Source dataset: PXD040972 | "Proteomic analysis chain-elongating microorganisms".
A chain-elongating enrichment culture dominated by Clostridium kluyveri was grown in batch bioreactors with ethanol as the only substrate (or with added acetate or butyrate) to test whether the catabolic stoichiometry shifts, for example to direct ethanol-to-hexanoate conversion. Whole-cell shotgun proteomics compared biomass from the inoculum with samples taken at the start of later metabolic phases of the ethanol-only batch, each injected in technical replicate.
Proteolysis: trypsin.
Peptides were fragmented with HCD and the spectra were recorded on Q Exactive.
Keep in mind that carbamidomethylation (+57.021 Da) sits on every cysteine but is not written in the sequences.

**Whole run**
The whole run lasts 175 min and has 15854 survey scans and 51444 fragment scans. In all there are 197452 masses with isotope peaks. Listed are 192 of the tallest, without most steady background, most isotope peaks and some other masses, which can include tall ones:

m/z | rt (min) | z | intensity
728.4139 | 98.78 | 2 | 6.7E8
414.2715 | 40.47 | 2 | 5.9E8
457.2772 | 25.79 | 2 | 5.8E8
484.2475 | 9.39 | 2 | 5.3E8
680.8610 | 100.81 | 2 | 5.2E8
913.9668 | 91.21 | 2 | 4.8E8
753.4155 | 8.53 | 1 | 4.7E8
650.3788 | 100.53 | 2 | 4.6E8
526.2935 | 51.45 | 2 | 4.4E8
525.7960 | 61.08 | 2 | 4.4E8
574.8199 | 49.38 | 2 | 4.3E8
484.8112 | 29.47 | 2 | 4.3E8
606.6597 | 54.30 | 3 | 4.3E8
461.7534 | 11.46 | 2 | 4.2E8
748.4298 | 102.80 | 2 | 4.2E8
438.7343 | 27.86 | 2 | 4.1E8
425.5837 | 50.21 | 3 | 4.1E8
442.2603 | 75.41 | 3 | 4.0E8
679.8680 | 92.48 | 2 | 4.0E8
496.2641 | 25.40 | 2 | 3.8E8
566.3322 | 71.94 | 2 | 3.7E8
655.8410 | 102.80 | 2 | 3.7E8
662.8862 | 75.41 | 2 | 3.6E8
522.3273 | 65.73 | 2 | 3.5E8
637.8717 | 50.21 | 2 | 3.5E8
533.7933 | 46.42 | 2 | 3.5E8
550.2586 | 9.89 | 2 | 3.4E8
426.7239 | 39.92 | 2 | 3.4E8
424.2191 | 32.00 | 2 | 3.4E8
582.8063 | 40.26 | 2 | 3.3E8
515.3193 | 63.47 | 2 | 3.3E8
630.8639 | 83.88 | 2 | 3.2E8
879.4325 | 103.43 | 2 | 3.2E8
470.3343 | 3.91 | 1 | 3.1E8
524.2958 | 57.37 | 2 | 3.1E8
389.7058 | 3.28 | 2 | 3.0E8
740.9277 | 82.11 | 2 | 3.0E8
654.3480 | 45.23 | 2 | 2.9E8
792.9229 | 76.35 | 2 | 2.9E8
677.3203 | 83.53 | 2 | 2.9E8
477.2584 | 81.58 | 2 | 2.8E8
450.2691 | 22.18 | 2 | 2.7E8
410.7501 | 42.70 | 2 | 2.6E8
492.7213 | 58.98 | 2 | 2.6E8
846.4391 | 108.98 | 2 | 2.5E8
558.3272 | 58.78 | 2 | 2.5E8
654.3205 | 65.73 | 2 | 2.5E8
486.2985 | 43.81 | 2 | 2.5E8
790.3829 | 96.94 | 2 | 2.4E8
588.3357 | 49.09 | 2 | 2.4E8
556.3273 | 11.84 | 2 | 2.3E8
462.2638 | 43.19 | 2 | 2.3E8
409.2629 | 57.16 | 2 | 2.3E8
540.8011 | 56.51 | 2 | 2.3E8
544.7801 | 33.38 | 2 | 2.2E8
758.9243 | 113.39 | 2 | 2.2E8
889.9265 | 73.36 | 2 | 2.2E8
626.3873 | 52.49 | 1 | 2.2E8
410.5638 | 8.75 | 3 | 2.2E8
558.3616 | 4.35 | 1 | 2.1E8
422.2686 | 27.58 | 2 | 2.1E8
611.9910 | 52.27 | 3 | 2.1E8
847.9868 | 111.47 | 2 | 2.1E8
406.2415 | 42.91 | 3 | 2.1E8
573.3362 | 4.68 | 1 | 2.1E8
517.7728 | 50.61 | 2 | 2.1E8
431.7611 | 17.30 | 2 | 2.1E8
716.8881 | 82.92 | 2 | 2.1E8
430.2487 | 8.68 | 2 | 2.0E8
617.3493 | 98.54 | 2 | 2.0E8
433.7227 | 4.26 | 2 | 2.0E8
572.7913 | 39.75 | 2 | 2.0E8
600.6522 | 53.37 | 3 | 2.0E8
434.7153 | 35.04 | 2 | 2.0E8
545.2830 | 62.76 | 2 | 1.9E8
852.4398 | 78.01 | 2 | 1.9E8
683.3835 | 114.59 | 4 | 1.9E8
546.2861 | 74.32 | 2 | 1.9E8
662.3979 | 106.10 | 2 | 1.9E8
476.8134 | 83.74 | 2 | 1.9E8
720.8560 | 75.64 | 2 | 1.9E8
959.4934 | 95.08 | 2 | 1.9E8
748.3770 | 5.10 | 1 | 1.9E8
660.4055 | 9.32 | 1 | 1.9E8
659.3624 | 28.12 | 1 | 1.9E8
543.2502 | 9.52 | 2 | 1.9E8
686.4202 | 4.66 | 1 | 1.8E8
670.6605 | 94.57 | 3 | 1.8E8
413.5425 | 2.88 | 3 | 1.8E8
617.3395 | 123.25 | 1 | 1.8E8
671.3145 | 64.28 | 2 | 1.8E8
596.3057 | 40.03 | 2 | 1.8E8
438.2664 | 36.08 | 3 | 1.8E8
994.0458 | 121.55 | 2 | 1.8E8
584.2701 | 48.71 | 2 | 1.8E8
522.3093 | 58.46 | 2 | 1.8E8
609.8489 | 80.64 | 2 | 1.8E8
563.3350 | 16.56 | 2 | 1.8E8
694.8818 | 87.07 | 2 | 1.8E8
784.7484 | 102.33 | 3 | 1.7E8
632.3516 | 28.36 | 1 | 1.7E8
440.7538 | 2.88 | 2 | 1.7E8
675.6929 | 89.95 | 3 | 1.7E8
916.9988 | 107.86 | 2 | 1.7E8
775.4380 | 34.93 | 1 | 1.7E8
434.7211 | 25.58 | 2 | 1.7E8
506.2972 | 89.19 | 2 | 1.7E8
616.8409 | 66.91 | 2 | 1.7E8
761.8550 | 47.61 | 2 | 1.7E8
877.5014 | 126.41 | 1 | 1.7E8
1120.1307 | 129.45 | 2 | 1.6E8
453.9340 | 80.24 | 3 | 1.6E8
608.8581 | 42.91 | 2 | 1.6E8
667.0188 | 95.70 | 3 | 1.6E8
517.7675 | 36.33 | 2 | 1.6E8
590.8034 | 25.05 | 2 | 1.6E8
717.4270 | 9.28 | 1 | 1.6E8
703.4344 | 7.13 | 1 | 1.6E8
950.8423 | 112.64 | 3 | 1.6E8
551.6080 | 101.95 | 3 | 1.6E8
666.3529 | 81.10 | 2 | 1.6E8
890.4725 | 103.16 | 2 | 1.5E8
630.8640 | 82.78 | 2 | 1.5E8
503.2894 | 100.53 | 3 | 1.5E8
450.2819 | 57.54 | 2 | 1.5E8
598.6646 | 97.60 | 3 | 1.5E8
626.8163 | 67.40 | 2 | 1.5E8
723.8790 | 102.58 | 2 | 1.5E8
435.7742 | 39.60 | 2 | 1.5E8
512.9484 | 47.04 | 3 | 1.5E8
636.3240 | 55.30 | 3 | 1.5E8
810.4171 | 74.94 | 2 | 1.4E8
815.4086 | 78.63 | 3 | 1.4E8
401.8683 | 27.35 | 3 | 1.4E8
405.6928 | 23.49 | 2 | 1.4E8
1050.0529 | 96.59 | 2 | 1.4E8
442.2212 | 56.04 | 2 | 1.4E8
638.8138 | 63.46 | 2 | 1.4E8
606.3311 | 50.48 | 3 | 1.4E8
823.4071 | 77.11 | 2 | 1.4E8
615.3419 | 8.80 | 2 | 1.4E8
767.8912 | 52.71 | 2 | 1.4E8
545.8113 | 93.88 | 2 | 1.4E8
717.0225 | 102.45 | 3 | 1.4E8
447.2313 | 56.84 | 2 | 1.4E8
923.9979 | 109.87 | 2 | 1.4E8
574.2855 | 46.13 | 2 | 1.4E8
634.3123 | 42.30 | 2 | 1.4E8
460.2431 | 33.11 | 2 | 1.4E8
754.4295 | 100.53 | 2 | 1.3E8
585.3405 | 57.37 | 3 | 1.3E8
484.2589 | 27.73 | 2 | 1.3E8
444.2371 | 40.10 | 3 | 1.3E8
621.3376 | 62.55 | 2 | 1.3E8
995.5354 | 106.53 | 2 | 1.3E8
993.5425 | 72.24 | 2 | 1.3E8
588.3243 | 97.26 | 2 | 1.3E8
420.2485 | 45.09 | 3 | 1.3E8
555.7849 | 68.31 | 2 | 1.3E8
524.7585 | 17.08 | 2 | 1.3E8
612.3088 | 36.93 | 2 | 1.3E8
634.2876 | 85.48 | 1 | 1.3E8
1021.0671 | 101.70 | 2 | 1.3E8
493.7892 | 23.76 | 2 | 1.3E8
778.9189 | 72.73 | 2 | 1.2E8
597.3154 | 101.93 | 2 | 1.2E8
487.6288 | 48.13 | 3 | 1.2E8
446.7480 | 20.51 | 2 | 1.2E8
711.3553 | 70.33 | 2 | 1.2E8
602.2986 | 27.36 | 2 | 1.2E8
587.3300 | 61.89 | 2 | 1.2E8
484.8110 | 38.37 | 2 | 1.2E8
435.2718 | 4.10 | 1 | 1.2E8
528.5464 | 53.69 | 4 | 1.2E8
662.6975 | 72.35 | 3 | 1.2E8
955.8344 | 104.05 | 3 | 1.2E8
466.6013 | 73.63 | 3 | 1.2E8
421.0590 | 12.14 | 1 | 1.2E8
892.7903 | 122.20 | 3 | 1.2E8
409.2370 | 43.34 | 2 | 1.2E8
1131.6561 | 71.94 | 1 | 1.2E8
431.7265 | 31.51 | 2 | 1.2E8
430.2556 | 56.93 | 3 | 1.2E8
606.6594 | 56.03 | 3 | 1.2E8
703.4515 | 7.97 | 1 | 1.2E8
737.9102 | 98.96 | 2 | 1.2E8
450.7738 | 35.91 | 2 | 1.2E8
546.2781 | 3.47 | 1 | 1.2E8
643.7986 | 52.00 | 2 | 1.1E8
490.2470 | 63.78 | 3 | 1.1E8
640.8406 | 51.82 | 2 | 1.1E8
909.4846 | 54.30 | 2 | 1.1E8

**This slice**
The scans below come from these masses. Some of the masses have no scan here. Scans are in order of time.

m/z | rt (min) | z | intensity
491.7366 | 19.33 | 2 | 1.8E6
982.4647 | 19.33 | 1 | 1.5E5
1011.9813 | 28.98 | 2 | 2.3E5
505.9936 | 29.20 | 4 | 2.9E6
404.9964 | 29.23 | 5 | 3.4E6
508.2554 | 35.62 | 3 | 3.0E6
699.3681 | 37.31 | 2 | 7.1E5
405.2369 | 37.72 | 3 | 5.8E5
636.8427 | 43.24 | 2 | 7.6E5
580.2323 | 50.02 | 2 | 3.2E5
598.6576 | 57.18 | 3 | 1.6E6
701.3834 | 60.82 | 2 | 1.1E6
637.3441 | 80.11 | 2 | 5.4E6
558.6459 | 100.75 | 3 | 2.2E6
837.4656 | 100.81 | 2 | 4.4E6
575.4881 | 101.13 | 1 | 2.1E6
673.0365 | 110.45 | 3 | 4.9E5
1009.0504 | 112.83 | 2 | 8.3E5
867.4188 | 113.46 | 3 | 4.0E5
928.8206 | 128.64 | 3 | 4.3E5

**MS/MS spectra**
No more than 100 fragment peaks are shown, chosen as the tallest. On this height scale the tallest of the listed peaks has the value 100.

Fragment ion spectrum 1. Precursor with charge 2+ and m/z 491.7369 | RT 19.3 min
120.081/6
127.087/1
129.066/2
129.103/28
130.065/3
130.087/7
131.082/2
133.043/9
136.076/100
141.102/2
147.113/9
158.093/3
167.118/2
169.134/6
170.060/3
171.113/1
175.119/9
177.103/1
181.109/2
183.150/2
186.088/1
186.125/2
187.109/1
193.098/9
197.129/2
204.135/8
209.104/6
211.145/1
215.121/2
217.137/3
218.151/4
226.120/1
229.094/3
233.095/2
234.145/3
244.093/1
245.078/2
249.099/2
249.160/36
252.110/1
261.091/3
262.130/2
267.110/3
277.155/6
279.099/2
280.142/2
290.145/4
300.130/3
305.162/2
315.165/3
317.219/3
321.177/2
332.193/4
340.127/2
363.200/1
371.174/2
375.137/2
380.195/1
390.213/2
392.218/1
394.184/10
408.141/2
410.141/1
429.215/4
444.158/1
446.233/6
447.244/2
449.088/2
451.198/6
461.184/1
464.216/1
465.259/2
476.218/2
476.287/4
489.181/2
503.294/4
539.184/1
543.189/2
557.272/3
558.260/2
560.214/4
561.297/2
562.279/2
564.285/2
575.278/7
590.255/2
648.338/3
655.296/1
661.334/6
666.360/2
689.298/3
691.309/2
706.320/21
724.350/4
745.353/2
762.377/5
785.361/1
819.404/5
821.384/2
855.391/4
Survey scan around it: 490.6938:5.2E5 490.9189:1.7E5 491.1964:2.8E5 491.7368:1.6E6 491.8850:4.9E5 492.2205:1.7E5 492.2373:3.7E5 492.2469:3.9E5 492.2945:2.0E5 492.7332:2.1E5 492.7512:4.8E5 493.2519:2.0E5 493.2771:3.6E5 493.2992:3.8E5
Match: YLMENNAK
P(correct): 99%
Other possibilities: none found
Ion assignments: 129.103 y1-H2O; 130.087 y1-NH3; 136.076 immonium Y; 147.113 y1; 158.093 NA-CO internal; 186.088 NA internal; 218.151 y2; 229.094 NN internal; 233.095 ME-CO internal; 244.093 EN internal; 249.160 a2; 261.091 ME internal; 277.155 b2; 300.130 NNA internal; 315.165 y3-NH3; 332.193 y3; 375.137 MEN internal; 446.233 y4; 557.272 y5-H2O; 575.278 y5; 689.298 y6-NH3; 706.320 y6; 819.404 y7

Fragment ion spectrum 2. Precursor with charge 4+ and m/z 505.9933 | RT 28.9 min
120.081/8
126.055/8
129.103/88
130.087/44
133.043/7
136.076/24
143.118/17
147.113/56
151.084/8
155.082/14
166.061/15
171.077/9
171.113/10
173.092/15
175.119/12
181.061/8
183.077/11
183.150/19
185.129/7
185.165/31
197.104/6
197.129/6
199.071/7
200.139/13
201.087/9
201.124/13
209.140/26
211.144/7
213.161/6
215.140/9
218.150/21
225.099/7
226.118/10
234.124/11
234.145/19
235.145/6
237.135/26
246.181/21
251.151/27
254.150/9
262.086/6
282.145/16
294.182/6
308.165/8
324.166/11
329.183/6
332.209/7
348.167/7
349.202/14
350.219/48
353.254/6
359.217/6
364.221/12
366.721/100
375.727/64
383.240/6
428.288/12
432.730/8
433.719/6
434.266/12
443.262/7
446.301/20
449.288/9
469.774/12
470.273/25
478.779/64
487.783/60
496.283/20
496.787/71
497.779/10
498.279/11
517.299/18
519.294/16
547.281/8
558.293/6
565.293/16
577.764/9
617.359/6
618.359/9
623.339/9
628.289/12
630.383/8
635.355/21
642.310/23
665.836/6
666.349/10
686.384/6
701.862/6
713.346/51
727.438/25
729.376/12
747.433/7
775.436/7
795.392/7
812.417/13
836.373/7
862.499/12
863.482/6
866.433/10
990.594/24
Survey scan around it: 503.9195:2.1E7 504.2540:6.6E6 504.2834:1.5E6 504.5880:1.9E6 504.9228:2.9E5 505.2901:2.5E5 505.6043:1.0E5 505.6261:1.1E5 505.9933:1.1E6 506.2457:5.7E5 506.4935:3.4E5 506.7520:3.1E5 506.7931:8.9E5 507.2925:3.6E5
Match: VIHVEGMTCQHCVSHVK
P(correct): 99%
Other possibilities: none found
Ion assignments: 129.103 y1-H2O; 130.087 y1-NH3; 133.043 immonium C(cam); 147.113 y1; 185.165 a2; 213.161 b2; 246.181 y2; 332.209 b3-H2O; 350.219 b3; 383.240 y3; 433.719 y7^2; 449.288 b4; 470.273 y4; 577.764 y9^2; 628.289 y10^2; 635.355 b6; 729.376 y6; 836.373 y14^2; 866.433 y7

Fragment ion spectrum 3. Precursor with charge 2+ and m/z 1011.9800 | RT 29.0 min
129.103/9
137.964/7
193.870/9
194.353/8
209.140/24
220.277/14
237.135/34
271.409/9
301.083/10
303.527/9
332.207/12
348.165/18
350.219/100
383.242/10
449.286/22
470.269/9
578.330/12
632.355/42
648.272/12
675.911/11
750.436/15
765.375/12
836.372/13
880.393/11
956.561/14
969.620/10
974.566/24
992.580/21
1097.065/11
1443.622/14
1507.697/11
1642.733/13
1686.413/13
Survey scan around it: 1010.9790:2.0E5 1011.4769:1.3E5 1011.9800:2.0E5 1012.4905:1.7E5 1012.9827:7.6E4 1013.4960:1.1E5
Match: VIHVEGMTCQHCVSHVK isolated at M+2
P(correct): 90%
Other possibilities: none found
Ion assignments: 129.103 y1-H2O; 332.207 b3-H2O; 350.219 b3; 383.242 y3; 449.286 b4; 470.269 y4; 578.330 b5; 836.372 y14^2; 1443.622 y12

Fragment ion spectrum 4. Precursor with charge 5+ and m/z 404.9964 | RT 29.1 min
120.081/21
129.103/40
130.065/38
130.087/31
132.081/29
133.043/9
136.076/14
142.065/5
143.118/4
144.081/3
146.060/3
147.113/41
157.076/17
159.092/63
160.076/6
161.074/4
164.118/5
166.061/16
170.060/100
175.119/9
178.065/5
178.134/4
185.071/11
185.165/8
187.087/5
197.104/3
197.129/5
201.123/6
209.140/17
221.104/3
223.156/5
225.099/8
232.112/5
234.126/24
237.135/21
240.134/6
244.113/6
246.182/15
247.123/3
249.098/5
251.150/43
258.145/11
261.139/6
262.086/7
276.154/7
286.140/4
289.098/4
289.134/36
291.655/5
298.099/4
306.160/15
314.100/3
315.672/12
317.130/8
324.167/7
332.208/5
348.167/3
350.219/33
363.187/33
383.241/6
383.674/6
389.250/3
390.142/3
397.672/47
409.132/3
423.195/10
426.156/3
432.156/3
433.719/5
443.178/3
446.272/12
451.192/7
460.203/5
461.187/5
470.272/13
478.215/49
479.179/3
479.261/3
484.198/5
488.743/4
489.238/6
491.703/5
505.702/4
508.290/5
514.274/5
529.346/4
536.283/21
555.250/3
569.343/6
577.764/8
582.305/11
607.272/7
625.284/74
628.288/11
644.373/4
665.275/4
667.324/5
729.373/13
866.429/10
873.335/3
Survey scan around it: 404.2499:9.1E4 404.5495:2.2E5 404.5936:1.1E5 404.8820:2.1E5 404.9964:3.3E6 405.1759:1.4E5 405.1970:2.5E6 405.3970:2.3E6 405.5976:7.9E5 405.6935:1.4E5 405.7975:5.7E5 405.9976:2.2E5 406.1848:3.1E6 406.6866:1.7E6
The same neutral mass as scan 2, in a different charge state and at about the same time. Shared peaks include scan 2's y2, y3, y4, y6, y7, y7^2, y9^2 and y10^2.
Match: VIHVEGMTCQHCVSHVK
P(correct): 99%
Other possibilities: none found
Ion assignments: 129.103 y1-H2O; 130.087 y1-NH3; 133.043 immonium C(cam); 147.113 y1; 185.165 a2; 246.182 y2; 332.208 b3-H2O; 350.219 b3; 383.241 y3; 433.719 y7^2; 470.272 y4; 488.743 y8-H2O^2; 489.238 y8-NH3^2; 569.343 y5; 577.764 y9^2; 628.288 y10^2; 729.373 y6; 866.429 y7

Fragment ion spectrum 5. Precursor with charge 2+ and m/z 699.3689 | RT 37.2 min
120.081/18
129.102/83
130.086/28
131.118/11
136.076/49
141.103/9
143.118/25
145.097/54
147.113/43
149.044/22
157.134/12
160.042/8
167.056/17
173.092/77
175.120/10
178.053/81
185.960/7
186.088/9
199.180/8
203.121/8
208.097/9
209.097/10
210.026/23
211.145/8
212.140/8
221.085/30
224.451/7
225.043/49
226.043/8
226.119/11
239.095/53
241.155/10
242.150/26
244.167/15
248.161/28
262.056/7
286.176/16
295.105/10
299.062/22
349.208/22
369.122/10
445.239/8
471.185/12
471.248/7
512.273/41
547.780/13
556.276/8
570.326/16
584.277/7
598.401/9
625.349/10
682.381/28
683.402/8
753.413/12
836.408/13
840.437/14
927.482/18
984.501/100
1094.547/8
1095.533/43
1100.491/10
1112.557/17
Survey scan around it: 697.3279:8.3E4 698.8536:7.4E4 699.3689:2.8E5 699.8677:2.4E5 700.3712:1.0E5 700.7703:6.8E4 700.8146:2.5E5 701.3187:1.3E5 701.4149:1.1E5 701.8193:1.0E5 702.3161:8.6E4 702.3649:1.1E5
Match: TAIQGSSAGIYTTK
P(correct): 99%
Other possibilities: none found
Ion assignments: 129.102 y1-H2O; 130.086 y1-NH3; 136.076 immonium Y; 145.097 a2; 147.113 y1; 173.092 b2; 186.088 QG internal; 242.150 IQ internal; 248.161 y2; 286.176 b3; 349.208 y3; 512.273 y4; 547.780 y11-H2O^2; 625.349 y5; 682.381 y6; 753.413 y7; 840.437 y8; 927.482 y9; 984.501 y10; 1094.547 y11-H2O; 1095.533 y11-NH3; 1112.557 y11

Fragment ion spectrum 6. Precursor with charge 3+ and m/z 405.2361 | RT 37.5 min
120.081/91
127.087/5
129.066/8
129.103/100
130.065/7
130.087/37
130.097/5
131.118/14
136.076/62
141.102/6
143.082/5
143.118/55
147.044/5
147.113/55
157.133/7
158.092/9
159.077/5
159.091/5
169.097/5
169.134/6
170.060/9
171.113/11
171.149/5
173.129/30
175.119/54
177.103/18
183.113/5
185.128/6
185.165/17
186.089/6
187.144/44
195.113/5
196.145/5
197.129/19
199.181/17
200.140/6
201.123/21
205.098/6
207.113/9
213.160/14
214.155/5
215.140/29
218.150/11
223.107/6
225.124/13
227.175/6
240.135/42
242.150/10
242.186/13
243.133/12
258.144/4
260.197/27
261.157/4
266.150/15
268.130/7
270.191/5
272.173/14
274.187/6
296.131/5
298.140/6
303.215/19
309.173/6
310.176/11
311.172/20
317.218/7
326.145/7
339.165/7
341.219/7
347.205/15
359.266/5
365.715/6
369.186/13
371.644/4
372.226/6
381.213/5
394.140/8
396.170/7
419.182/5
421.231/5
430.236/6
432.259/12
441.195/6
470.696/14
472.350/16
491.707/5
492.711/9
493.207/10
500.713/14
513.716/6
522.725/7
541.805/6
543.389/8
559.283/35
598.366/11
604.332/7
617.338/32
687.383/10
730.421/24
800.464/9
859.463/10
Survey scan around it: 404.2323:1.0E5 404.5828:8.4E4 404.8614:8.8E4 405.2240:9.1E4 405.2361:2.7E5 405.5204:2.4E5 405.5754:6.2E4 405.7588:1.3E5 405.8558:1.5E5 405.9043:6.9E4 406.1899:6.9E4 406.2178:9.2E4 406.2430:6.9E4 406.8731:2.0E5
Match: LQLELGQEKR
P(correct): 90%
Other possibilities: none found
Ion assignments: 158.092 y1-NH3; 175.119 y1; 214.155 a2; 225.124 b2-NH3; 242.150 b2; 303.215 y2; 309.173 y5^2; 365.715 y6^2; 421.231 y7-H2O^2; 430.236 y7^2; 432.259 y3; 541.805 y9-H2O^2; 617.338 y5; 730.421 y6; 859.463 y7

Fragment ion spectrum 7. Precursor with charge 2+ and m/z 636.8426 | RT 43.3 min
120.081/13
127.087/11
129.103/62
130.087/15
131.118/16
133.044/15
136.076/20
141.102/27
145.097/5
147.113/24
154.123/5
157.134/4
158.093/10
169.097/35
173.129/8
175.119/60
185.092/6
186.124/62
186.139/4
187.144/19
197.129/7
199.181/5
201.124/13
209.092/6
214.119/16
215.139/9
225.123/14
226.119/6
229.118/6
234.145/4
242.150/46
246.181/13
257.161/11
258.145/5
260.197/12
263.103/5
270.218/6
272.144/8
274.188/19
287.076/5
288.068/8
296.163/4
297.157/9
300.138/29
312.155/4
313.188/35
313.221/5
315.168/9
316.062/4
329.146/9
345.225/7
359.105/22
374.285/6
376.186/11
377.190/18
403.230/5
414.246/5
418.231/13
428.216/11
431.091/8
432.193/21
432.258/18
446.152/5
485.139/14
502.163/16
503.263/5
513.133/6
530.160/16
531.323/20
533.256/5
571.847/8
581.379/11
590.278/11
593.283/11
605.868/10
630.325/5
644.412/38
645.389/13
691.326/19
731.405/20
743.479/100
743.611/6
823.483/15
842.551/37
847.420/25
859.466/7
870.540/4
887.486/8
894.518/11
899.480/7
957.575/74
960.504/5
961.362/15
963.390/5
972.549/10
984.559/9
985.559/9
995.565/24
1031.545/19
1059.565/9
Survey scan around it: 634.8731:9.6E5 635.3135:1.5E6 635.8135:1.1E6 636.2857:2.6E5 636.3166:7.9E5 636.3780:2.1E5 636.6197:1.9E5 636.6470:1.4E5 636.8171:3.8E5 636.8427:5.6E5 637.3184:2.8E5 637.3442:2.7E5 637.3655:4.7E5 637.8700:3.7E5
Match: IQAIGVTGN(+0.98)GDVK
P(correct): 99%
Other possibilities: none found
Ion assignments: 129.103 y1-H2O; 130.087 y1-NH3; 147.113 y1; 225.123 b2-NH3; 242.150 b2; 246.181 y2; 296.163 b3-NH3; 313.188 b3; 418.231 y4; 533.256 y5; 590.278 y6; 691.326 y7; 847.420 y9; 960.504 y10; 1031.545 y11

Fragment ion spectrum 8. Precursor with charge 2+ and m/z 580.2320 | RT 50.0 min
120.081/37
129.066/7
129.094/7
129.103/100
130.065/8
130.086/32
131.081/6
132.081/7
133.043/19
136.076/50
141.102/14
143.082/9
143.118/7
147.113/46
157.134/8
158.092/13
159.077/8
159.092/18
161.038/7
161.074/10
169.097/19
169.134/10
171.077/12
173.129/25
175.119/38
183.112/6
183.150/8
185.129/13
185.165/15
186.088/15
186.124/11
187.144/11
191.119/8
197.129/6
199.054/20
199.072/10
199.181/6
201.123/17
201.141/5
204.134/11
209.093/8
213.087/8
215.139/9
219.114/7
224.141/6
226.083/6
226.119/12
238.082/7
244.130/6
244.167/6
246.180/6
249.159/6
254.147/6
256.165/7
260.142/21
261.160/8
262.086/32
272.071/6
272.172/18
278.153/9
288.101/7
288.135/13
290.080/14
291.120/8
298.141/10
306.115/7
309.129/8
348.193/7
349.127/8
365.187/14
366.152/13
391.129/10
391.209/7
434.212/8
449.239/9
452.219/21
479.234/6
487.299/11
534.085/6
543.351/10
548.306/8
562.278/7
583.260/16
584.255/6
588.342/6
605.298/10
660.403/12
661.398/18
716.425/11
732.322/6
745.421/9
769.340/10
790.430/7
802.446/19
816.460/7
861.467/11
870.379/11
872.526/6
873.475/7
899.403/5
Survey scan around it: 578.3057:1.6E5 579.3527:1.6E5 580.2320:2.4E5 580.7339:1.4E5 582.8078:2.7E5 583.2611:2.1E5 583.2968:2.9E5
Match: CETWMSSMK
P(correct): 99%
Other possibilities: none found
Ion assignments: 129.103 y1-H2O; 130.086 y1-NH3; 133.043 a1; 147.113 y1; 159.092 immonium W; 260.142 y2-H2O; 262.086 a2; 272.071 b2-H2O; 278.153 y2; 288.101 MSS-H2O internal; 290.080 b2; 306.115 MSS internal; 365.187 y3; 391.129 b3; 434.212 y4-H2O; 452.219 y4; 583.260 y5; 769.340 y6; 870.379 y7

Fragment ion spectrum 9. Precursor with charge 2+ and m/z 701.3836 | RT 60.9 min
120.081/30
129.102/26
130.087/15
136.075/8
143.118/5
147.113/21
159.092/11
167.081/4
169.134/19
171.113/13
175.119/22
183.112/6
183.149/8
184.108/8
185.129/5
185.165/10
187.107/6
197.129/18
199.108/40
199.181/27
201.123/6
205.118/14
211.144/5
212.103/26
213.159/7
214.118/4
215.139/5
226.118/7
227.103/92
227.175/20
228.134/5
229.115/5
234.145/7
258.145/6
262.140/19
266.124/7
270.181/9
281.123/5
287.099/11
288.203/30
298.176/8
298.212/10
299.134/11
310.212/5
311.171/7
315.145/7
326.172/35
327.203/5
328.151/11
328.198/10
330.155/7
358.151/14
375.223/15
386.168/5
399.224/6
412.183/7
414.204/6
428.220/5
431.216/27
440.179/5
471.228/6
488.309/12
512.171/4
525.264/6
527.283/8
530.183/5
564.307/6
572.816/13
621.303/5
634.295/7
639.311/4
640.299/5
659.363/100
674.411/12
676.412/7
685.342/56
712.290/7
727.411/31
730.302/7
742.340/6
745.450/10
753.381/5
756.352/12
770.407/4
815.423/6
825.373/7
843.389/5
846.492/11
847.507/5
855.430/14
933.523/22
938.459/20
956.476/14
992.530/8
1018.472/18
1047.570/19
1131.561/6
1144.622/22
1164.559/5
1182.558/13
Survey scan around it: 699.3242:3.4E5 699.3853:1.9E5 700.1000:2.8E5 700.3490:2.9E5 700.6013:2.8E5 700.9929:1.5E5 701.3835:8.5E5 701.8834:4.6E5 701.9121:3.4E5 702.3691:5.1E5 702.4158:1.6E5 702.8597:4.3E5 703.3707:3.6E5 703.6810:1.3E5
Match: SGLPNSTASVIIDK
P(correct): 99%
Other possibilities: none found
Ion assignments: 129.102 y1-H2O; 130.087 y1-NH3; 147.113 y1; 258.145 b3; 262.140 y2; 375.223 y3; 488.309 y4; 564.307 y11-NH3^2; 572.816 y11^2; 639.311 b7-H2O; 640.299 b7-NH3; 674.411 y6; 745.450 y7; 846.492 y8; 933.523 y9; 1047.570 y10; 1144.622 y11

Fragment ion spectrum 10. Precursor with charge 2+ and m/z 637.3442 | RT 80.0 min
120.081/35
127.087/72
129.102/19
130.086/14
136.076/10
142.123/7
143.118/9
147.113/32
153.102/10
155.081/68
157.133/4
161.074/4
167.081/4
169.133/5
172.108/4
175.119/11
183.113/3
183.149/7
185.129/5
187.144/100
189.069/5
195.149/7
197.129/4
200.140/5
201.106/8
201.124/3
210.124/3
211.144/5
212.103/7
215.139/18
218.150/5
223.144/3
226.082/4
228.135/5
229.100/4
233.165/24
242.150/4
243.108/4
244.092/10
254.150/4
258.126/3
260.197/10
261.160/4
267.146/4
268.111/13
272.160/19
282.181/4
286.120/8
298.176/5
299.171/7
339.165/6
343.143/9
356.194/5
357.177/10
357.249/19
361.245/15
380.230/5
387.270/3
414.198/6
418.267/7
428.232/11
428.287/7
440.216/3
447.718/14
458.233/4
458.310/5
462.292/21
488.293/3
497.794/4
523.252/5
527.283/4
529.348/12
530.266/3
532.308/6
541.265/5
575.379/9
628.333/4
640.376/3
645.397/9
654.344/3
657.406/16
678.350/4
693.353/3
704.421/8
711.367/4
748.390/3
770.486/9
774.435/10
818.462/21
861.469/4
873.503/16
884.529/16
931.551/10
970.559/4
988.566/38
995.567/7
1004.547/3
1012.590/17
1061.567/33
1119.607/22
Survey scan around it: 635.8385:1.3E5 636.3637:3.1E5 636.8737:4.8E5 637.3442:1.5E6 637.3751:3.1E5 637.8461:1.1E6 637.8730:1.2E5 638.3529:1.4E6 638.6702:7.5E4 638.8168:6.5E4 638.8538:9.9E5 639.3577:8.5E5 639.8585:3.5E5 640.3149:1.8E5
Match: GPMGLNELTTIK
P(correct): 99%
Other possibilities: none found
Ion assignments: 127.087 a2; 129.102 y1-H2O; 130.086 y1-NH3; 147.113 y1; 155.081 b2; 258.126 a3; 260.197 y2; 268.111 b3-H2O; 286.120 b3; 339.165 LNE-H2O internal; 343.143 b4; 357.177 LNE internal; 361.245 y3; 414.198 GLNE internal; 462.292 y4; 575.379 y5; 704.421 y6; 818.462 y7; 931.551 y8; 970.559 y9-H2O; 988.566 y9; 1119.607 y10

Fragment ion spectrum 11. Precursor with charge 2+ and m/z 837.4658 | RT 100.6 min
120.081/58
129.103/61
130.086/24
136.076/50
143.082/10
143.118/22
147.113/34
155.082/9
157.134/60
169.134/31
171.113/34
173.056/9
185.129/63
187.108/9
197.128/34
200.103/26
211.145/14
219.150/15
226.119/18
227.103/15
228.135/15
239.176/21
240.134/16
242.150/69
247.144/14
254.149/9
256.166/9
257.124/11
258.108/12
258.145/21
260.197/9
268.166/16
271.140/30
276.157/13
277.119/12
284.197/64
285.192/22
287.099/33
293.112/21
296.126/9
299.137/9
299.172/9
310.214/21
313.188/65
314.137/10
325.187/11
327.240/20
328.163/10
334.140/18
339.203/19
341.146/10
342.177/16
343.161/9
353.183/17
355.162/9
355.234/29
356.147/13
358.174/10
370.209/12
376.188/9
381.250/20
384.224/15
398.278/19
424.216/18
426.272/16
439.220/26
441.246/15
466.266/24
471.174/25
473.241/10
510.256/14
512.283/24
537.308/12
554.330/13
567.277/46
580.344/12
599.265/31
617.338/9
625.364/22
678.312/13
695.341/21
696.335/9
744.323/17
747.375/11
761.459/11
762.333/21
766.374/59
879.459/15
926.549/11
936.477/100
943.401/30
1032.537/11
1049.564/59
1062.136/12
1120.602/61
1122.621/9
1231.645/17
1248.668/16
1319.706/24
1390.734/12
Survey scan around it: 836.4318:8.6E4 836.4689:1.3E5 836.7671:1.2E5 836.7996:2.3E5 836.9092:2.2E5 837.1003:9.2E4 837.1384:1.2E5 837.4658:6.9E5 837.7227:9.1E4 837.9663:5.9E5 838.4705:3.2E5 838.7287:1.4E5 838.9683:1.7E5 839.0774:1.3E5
Match: IGIAAQALGIAQGAYEK
P(correct): 99%
Other possibilities: none found
Ion assignments: 129.103 y1-H2O; 130.086 y1-NH3; 136.076 immonium Y; 143.118 a2; 147.113 y1; 171.113 b2; 242.150 GIA internal; 256.166 IAA internal; 257.124 AQG internal; 258.145 y2-H2O; 271.140 AAQ internal; 276.157 y2; 284.197 b3; 313.188 QAL internal; 327.240 a4; 328.163 AQGA internal; 342.177 AAQA internal; 355.234 b4; 370.209 QALG internal; 384.224 IAAQ internal; 398.278 a5; 426.272 b5; 439.220 y3; 510.256 y4; 537.308 b6-NH3; 554.330 b6; 567.277 y5; 625.364 b7; 678.312 y6-NH3; 695.341 y6; 766.374 y7; 879.459 y8; 936.477 y9; 1032.537 y10-NH3; 1049.564 y10; 1120.602 y11; 1248.668 y12; 1319.706 y13; 1390.734 y14

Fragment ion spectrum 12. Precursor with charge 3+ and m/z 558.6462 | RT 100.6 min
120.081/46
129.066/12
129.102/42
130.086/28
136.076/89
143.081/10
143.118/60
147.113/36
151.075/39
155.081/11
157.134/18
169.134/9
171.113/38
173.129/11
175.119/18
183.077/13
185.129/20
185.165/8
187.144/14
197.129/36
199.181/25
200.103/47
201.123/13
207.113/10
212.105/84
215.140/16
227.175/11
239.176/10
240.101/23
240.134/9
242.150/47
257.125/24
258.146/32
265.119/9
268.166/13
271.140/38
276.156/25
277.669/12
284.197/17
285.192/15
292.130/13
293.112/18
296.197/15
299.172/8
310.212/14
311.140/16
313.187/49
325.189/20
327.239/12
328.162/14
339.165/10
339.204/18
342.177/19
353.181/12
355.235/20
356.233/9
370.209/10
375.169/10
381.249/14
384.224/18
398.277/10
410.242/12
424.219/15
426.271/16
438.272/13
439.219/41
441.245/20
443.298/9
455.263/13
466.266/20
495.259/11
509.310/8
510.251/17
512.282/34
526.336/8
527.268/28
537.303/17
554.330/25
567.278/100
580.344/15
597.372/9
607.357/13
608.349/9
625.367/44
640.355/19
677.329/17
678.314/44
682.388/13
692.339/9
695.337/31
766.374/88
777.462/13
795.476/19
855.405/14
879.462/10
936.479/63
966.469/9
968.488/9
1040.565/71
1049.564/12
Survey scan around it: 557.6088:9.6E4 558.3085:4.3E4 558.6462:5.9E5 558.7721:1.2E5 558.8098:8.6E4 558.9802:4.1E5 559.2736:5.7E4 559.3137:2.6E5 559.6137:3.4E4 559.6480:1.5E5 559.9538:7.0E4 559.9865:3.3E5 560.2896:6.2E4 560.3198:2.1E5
The same neutral mass as scan 11, in a different charge state and at about the same time. Recurring here: scan 11's y3, y4, y5, y6, y7, y8, y9 and y10.
Match: IGIAAQALGIAQGAYEK
P(correct): 99%
Other possibilities: none found
Ion assignments: 129.066 GA internal; 129.102 y1-H2O; 130.086 y1-NH3; 136.076 immonium Y; 143.081 AA internal; 143.118 a2; 147.113 y1; 157.134 IA-CO internal; 171.113 b2; 185.129 IA internal; 200.103 AQ internal; 242.150 GIA internal; 257.125 AQG internal; 258.146 y2-H2O; 265.119 YE-CO internal; 271.140 AAQ internal; 276.156 y2; 284.197 b3; 292.130 GAY internal; 293.112 YE internal; 313.187 QAL internal; 327.239 a4; 328.162 AQGA internal; 339.165 y6-H2O^2; 342.177 AAQA internal; 355.235 b4; 370.209 QALG internal; 384.224 IAAQ internal; 398.277 a5; 426.271 b5; 439.219 y3; 510.251 y4; 526.336 a6; 537.303 b6-NH3; 554.330 b6; 567.278 y5; 597.372 a7; 607.357 b7-H2O; 625.367 b7; 677.329 y6-H2O; 678.314 y6-NH3; 695.337 y6; 766.374 y7; 777.462 b9-H2O; 795.476 b9; 879.462 y8; 936.479 y9; 1049.564 y10

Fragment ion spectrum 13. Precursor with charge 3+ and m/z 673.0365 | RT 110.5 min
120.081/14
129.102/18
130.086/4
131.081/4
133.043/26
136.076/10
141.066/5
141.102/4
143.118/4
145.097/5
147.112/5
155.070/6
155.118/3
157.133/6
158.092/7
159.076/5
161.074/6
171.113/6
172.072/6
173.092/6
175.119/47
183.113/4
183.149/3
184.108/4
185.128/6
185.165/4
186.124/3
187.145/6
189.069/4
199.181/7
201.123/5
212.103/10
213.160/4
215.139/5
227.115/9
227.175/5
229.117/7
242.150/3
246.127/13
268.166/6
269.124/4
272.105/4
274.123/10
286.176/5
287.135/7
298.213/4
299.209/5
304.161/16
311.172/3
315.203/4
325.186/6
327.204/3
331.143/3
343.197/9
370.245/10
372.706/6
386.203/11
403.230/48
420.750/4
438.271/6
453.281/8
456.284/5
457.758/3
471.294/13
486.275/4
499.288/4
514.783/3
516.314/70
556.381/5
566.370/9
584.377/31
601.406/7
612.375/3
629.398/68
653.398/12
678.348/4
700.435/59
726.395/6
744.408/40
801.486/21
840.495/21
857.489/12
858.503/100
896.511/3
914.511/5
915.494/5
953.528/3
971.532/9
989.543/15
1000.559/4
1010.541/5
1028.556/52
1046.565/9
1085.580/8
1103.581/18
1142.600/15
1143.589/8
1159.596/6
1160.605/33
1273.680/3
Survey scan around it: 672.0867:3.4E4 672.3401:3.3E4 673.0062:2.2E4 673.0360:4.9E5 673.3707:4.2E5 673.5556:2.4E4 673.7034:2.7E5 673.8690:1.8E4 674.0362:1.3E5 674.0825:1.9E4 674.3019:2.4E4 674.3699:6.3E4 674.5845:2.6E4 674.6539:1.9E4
Match: KGLATLCIGGGMGTALIVER
P(correct): 99%
Other possibilities: none found
Ion assignments: 131.081 GT-CO internal; 133.043 immonium C(cam); 141.066 GT-H2O internal; 141.102 b3-H2O^2; 143.118 GL-CO internal; 145.097 AT-CO internal; 157.133 LA-CO internal; 158.092 y1-NH3; 159.076 GT internal; 161.074 GM-CO internal; 171.113 GL internal; 172.072 GGG internal; 173.092 AT internal; 175.119 y1; 185.128 LA internal; 185.165 IV-CO internal; 186.124 b2; 187.145 TL-CO internal; 189.069 GM internal; 199.181 LI-CO internal; 201.123 VE-CO internal; 213.160 IV internal; 215.139 TL internal; 227.175 LI internal; 229.117 VE internal; 242.150 GLA internal; 246.127 LC-CO internal; 268.166 LAT-H2O internal; 274.123 LC internal; 286.176 LAT internal; 287.135 y2-NH3; 298.213 ALI internal; 299.209 b3; 304.161 y2; 315.203 y5^2; 331.143 CIG internal; 343.197 GLAT internal; 370.245 b4; 372.706 b7^2; 386.203 y3-NH3; 403.230 y3; 420.750 y8-H2O^2; 453.281 b5-H2O; 457.758 b9^2; 471.294 b5; 486.275 b10^2; 499.288 y4-NH3; 514.783 b11^2; 516.314 y4; 556.381 a6; 566.370 b6-H2O; 584.377 b6; 612.375 y5-NH3; 629.398 y5; 700.435 y6; 726.395 b7-H2O; 744.408 b7; 801.486 y7; 840.495 y8-H2O; 857.489 b8; 858.503 y8; 896.511 b9-H2O; 914.511 b9; 953.528 b10-H2O; 971.532 b10; 989.543 y9; 1000.559 a11; 1010.541 b11-H2O; 1028.556 b11; 1046.565 y10; 1085.580 y11-H2O; 1103.581 y11; 1142.600 y12-H2O; 1143.589 y12-NH3; 1159.596 b12; 1160.605 y12; 1273.680 y13

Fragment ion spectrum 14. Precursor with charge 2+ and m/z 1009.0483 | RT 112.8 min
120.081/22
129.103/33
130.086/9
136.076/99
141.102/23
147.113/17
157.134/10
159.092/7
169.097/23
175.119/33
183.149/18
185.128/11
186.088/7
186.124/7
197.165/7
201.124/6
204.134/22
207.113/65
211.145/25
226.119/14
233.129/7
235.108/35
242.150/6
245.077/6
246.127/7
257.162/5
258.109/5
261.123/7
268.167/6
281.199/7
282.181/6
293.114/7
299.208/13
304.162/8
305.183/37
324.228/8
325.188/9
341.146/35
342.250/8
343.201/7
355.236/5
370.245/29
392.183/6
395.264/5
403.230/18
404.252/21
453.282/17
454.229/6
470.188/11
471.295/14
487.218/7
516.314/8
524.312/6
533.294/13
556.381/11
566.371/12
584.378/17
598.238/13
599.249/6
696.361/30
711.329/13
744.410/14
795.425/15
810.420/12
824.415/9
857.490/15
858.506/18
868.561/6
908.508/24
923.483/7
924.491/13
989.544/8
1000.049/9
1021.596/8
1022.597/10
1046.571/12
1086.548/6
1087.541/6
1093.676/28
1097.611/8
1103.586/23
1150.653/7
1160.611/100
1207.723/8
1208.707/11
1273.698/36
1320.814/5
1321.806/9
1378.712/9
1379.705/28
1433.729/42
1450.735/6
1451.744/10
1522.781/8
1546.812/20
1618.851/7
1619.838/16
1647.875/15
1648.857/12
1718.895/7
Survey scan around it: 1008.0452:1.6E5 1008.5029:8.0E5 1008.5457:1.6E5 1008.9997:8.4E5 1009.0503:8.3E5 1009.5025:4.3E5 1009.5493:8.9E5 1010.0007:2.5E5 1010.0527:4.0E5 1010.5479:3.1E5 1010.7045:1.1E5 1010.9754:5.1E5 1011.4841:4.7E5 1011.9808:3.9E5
Same neutral mass as scan 13, at another charge, but 2 min later. The peaks in common include scan 13's y3, y4, y8, y9, y10, y11, y12 and y13.
Match: KGLATLCIGGGMGTALIVER
P(correct): 99%
Other possibilities: none found
Ion assignments: 169.097 b2-NH3; 175.119 y1; 186.124 b2; 242.150 GLA internal; 281.199 b3-H2O; 282.181 b3-NH3; 299.208 b3; 304.162 y2; 342.250 a4; 343.201 GLAT internal; 370.245 b4; 403.230 y3; 453.282 b5-H2O; 471.295 b5; 516.314 y4; 556.381 a6; 566.371 b6-H2O; 584.378 b6; 744.410 b7; 857.490 b8; 858.506 y8; 989.544 y9; 1000.049 precursor-H2O^2; 1046.571 y10; 1103.586 y11; 1160.611 y12; 1273.698 y13; 1433.729 y14; 1546.812 y15; 1718.895 y17
Likely also present: SFYPAGDEQILVYEVTGK, charge 2, m/z 1008.50; its peaks: 147.113 y1; 204.134 y2; 235.108 b2; 305.183 y3; 404.252 y4; 533.294 y5; 696.361 y6; 795.425 y7; 908.508 y8; 1021.596 y9

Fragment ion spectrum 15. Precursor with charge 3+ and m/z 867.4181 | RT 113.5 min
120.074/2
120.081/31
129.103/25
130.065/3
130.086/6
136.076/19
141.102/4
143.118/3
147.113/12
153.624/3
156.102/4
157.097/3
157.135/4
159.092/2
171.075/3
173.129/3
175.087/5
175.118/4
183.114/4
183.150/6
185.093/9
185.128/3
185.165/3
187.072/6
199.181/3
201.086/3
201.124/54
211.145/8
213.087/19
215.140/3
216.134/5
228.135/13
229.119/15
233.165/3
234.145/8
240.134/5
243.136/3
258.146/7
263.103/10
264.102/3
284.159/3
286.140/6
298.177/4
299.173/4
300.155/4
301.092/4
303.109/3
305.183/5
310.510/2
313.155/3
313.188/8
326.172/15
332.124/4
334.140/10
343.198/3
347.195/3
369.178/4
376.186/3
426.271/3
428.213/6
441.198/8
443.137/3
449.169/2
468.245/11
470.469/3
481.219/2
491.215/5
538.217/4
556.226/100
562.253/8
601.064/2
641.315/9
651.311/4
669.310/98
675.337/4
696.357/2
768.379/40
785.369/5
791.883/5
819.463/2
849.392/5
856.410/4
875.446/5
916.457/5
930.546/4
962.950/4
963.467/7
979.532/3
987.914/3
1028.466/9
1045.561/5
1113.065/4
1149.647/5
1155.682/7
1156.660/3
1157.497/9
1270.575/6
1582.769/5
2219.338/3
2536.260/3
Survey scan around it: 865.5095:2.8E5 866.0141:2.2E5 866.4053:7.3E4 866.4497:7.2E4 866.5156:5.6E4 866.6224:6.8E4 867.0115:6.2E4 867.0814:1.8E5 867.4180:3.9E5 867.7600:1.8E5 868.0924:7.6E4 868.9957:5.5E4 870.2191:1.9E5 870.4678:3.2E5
Match: DIFDALNIDPSKIEGDASTEYASK isolated at M+1
P(correct): 95%
Other possibilities: none found
Ion assignments: 120.081 immonium F; 129.103 y1-H2O; 130.086 y1-NH3; 136.076 immonium Y; 147.113 y1; 201.124 a2; 216.134 y2-H2O; 229.119 b2; 234.145 y2; 299.173 ALN internal; 300.155 DAL internal; 305.183 y3; 313.188 PSK internal; 326.172 IDP internal; 334.140 FDA internal; 376.186 b3; 426.271 PSKI internal; 428.213 DPSK internal; 468.245 y4; 491.215 b4; 562.253 b5; 675.337 b6; 785.369 y7; 791.883 y15^2; 849.392 y16^2; 856.410 y8; 962.950 y18^2; 1028.466 y10; 1157.497 y11; 1270.575 y12; 1582.769 y15

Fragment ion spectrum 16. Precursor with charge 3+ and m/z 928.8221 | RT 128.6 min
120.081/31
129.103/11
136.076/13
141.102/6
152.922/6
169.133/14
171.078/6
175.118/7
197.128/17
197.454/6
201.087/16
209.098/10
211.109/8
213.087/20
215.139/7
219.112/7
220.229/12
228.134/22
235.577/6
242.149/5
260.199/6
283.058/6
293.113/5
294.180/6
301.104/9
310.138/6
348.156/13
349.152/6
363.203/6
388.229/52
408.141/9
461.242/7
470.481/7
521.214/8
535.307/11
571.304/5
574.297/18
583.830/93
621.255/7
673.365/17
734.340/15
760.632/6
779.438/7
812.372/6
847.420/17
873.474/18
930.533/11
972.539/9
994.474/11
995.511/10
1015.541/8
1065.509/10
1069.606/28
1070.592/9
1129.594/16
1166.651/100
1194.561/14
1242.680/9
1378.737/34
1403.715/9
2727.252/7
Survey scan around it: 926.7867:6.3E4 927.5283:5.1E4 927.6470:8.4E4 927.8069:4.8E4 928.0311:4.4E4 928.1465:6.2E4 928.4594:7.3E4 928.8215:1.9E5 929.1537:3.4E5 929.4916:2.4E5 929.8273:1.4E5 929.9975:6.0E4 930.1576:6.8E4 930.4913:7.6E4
Match: INVDYEIFAEIVPDPPVSIVADGVGR
P(correct): 99%
Other possibilities: none found
Ion assignments: 120.081 immonium F; 136.076 immonium Y; 169.133 VP-CO internal; 175.118 y1; 197.128 VP internal; 201.087 AE internal; 211.109 b2-NH3; 213.087 PD internal; 219.112 FA internal; 228.134 b2; 293.113 YE internal; 294.180 PPV internal; 310.138 PDP internal; 348.156 FAE internal; 388.229 y4; 408.141 DYE internal; 461.242 EIFA internal; 535.307 y11^2; 574.297 y6; 583.830 y12^2; 673.365 y7; 734.340 b6; 847.420 b7; 873.474 y9; 972.539 y10; 994.474 b8; 1065.509 b9; 1069.606 y11; 1166.651 y12; 1194.561 b10; 1378.737 y14

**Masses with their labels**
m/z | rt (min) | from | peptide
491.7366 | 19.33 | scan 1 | YLMENNAK
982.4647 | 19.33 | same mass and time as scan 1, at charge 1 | YLMENNAK
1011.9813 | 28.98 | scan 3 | VIHVEGMTCQHCVSHVK isolated at M+2
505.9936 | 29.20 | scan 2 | VIHVEGMTCQHCVSHVK
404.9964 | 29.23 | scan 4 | VIHVEGMTCQHCVSHVK
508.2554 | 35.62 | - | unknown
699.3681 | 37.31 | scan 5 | TAIQGSSAGIYTTK
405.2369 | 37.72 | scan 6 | LQLELGQEKR
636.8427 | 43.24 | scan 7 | IQAIGVTGN(+0.98)GDVK
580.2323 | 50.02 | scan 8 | CETWMSSMK
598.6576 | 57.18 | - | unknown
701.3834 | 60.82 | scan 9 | SGLPNSTASVIIDK
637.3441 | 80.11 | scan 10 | GPMGLNELTTIK
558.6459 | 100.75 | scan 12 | IGIAAQALGIAQGAYEK
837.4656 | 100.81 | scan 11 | IGIAAQALGIAQGAYEK
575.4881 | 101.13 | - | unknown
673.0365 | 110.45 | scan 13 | KGLATLCIGGGMGTALIVER
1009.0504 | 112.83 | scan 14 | KGLATLCIGGGMGTALIVER
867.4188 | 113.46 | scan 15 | DIFDALNIDPSKIEGDASTEYASK isolated at M+1
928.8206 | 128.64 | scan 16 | INVDYEIFAEIVPDPPVSIVADGVGR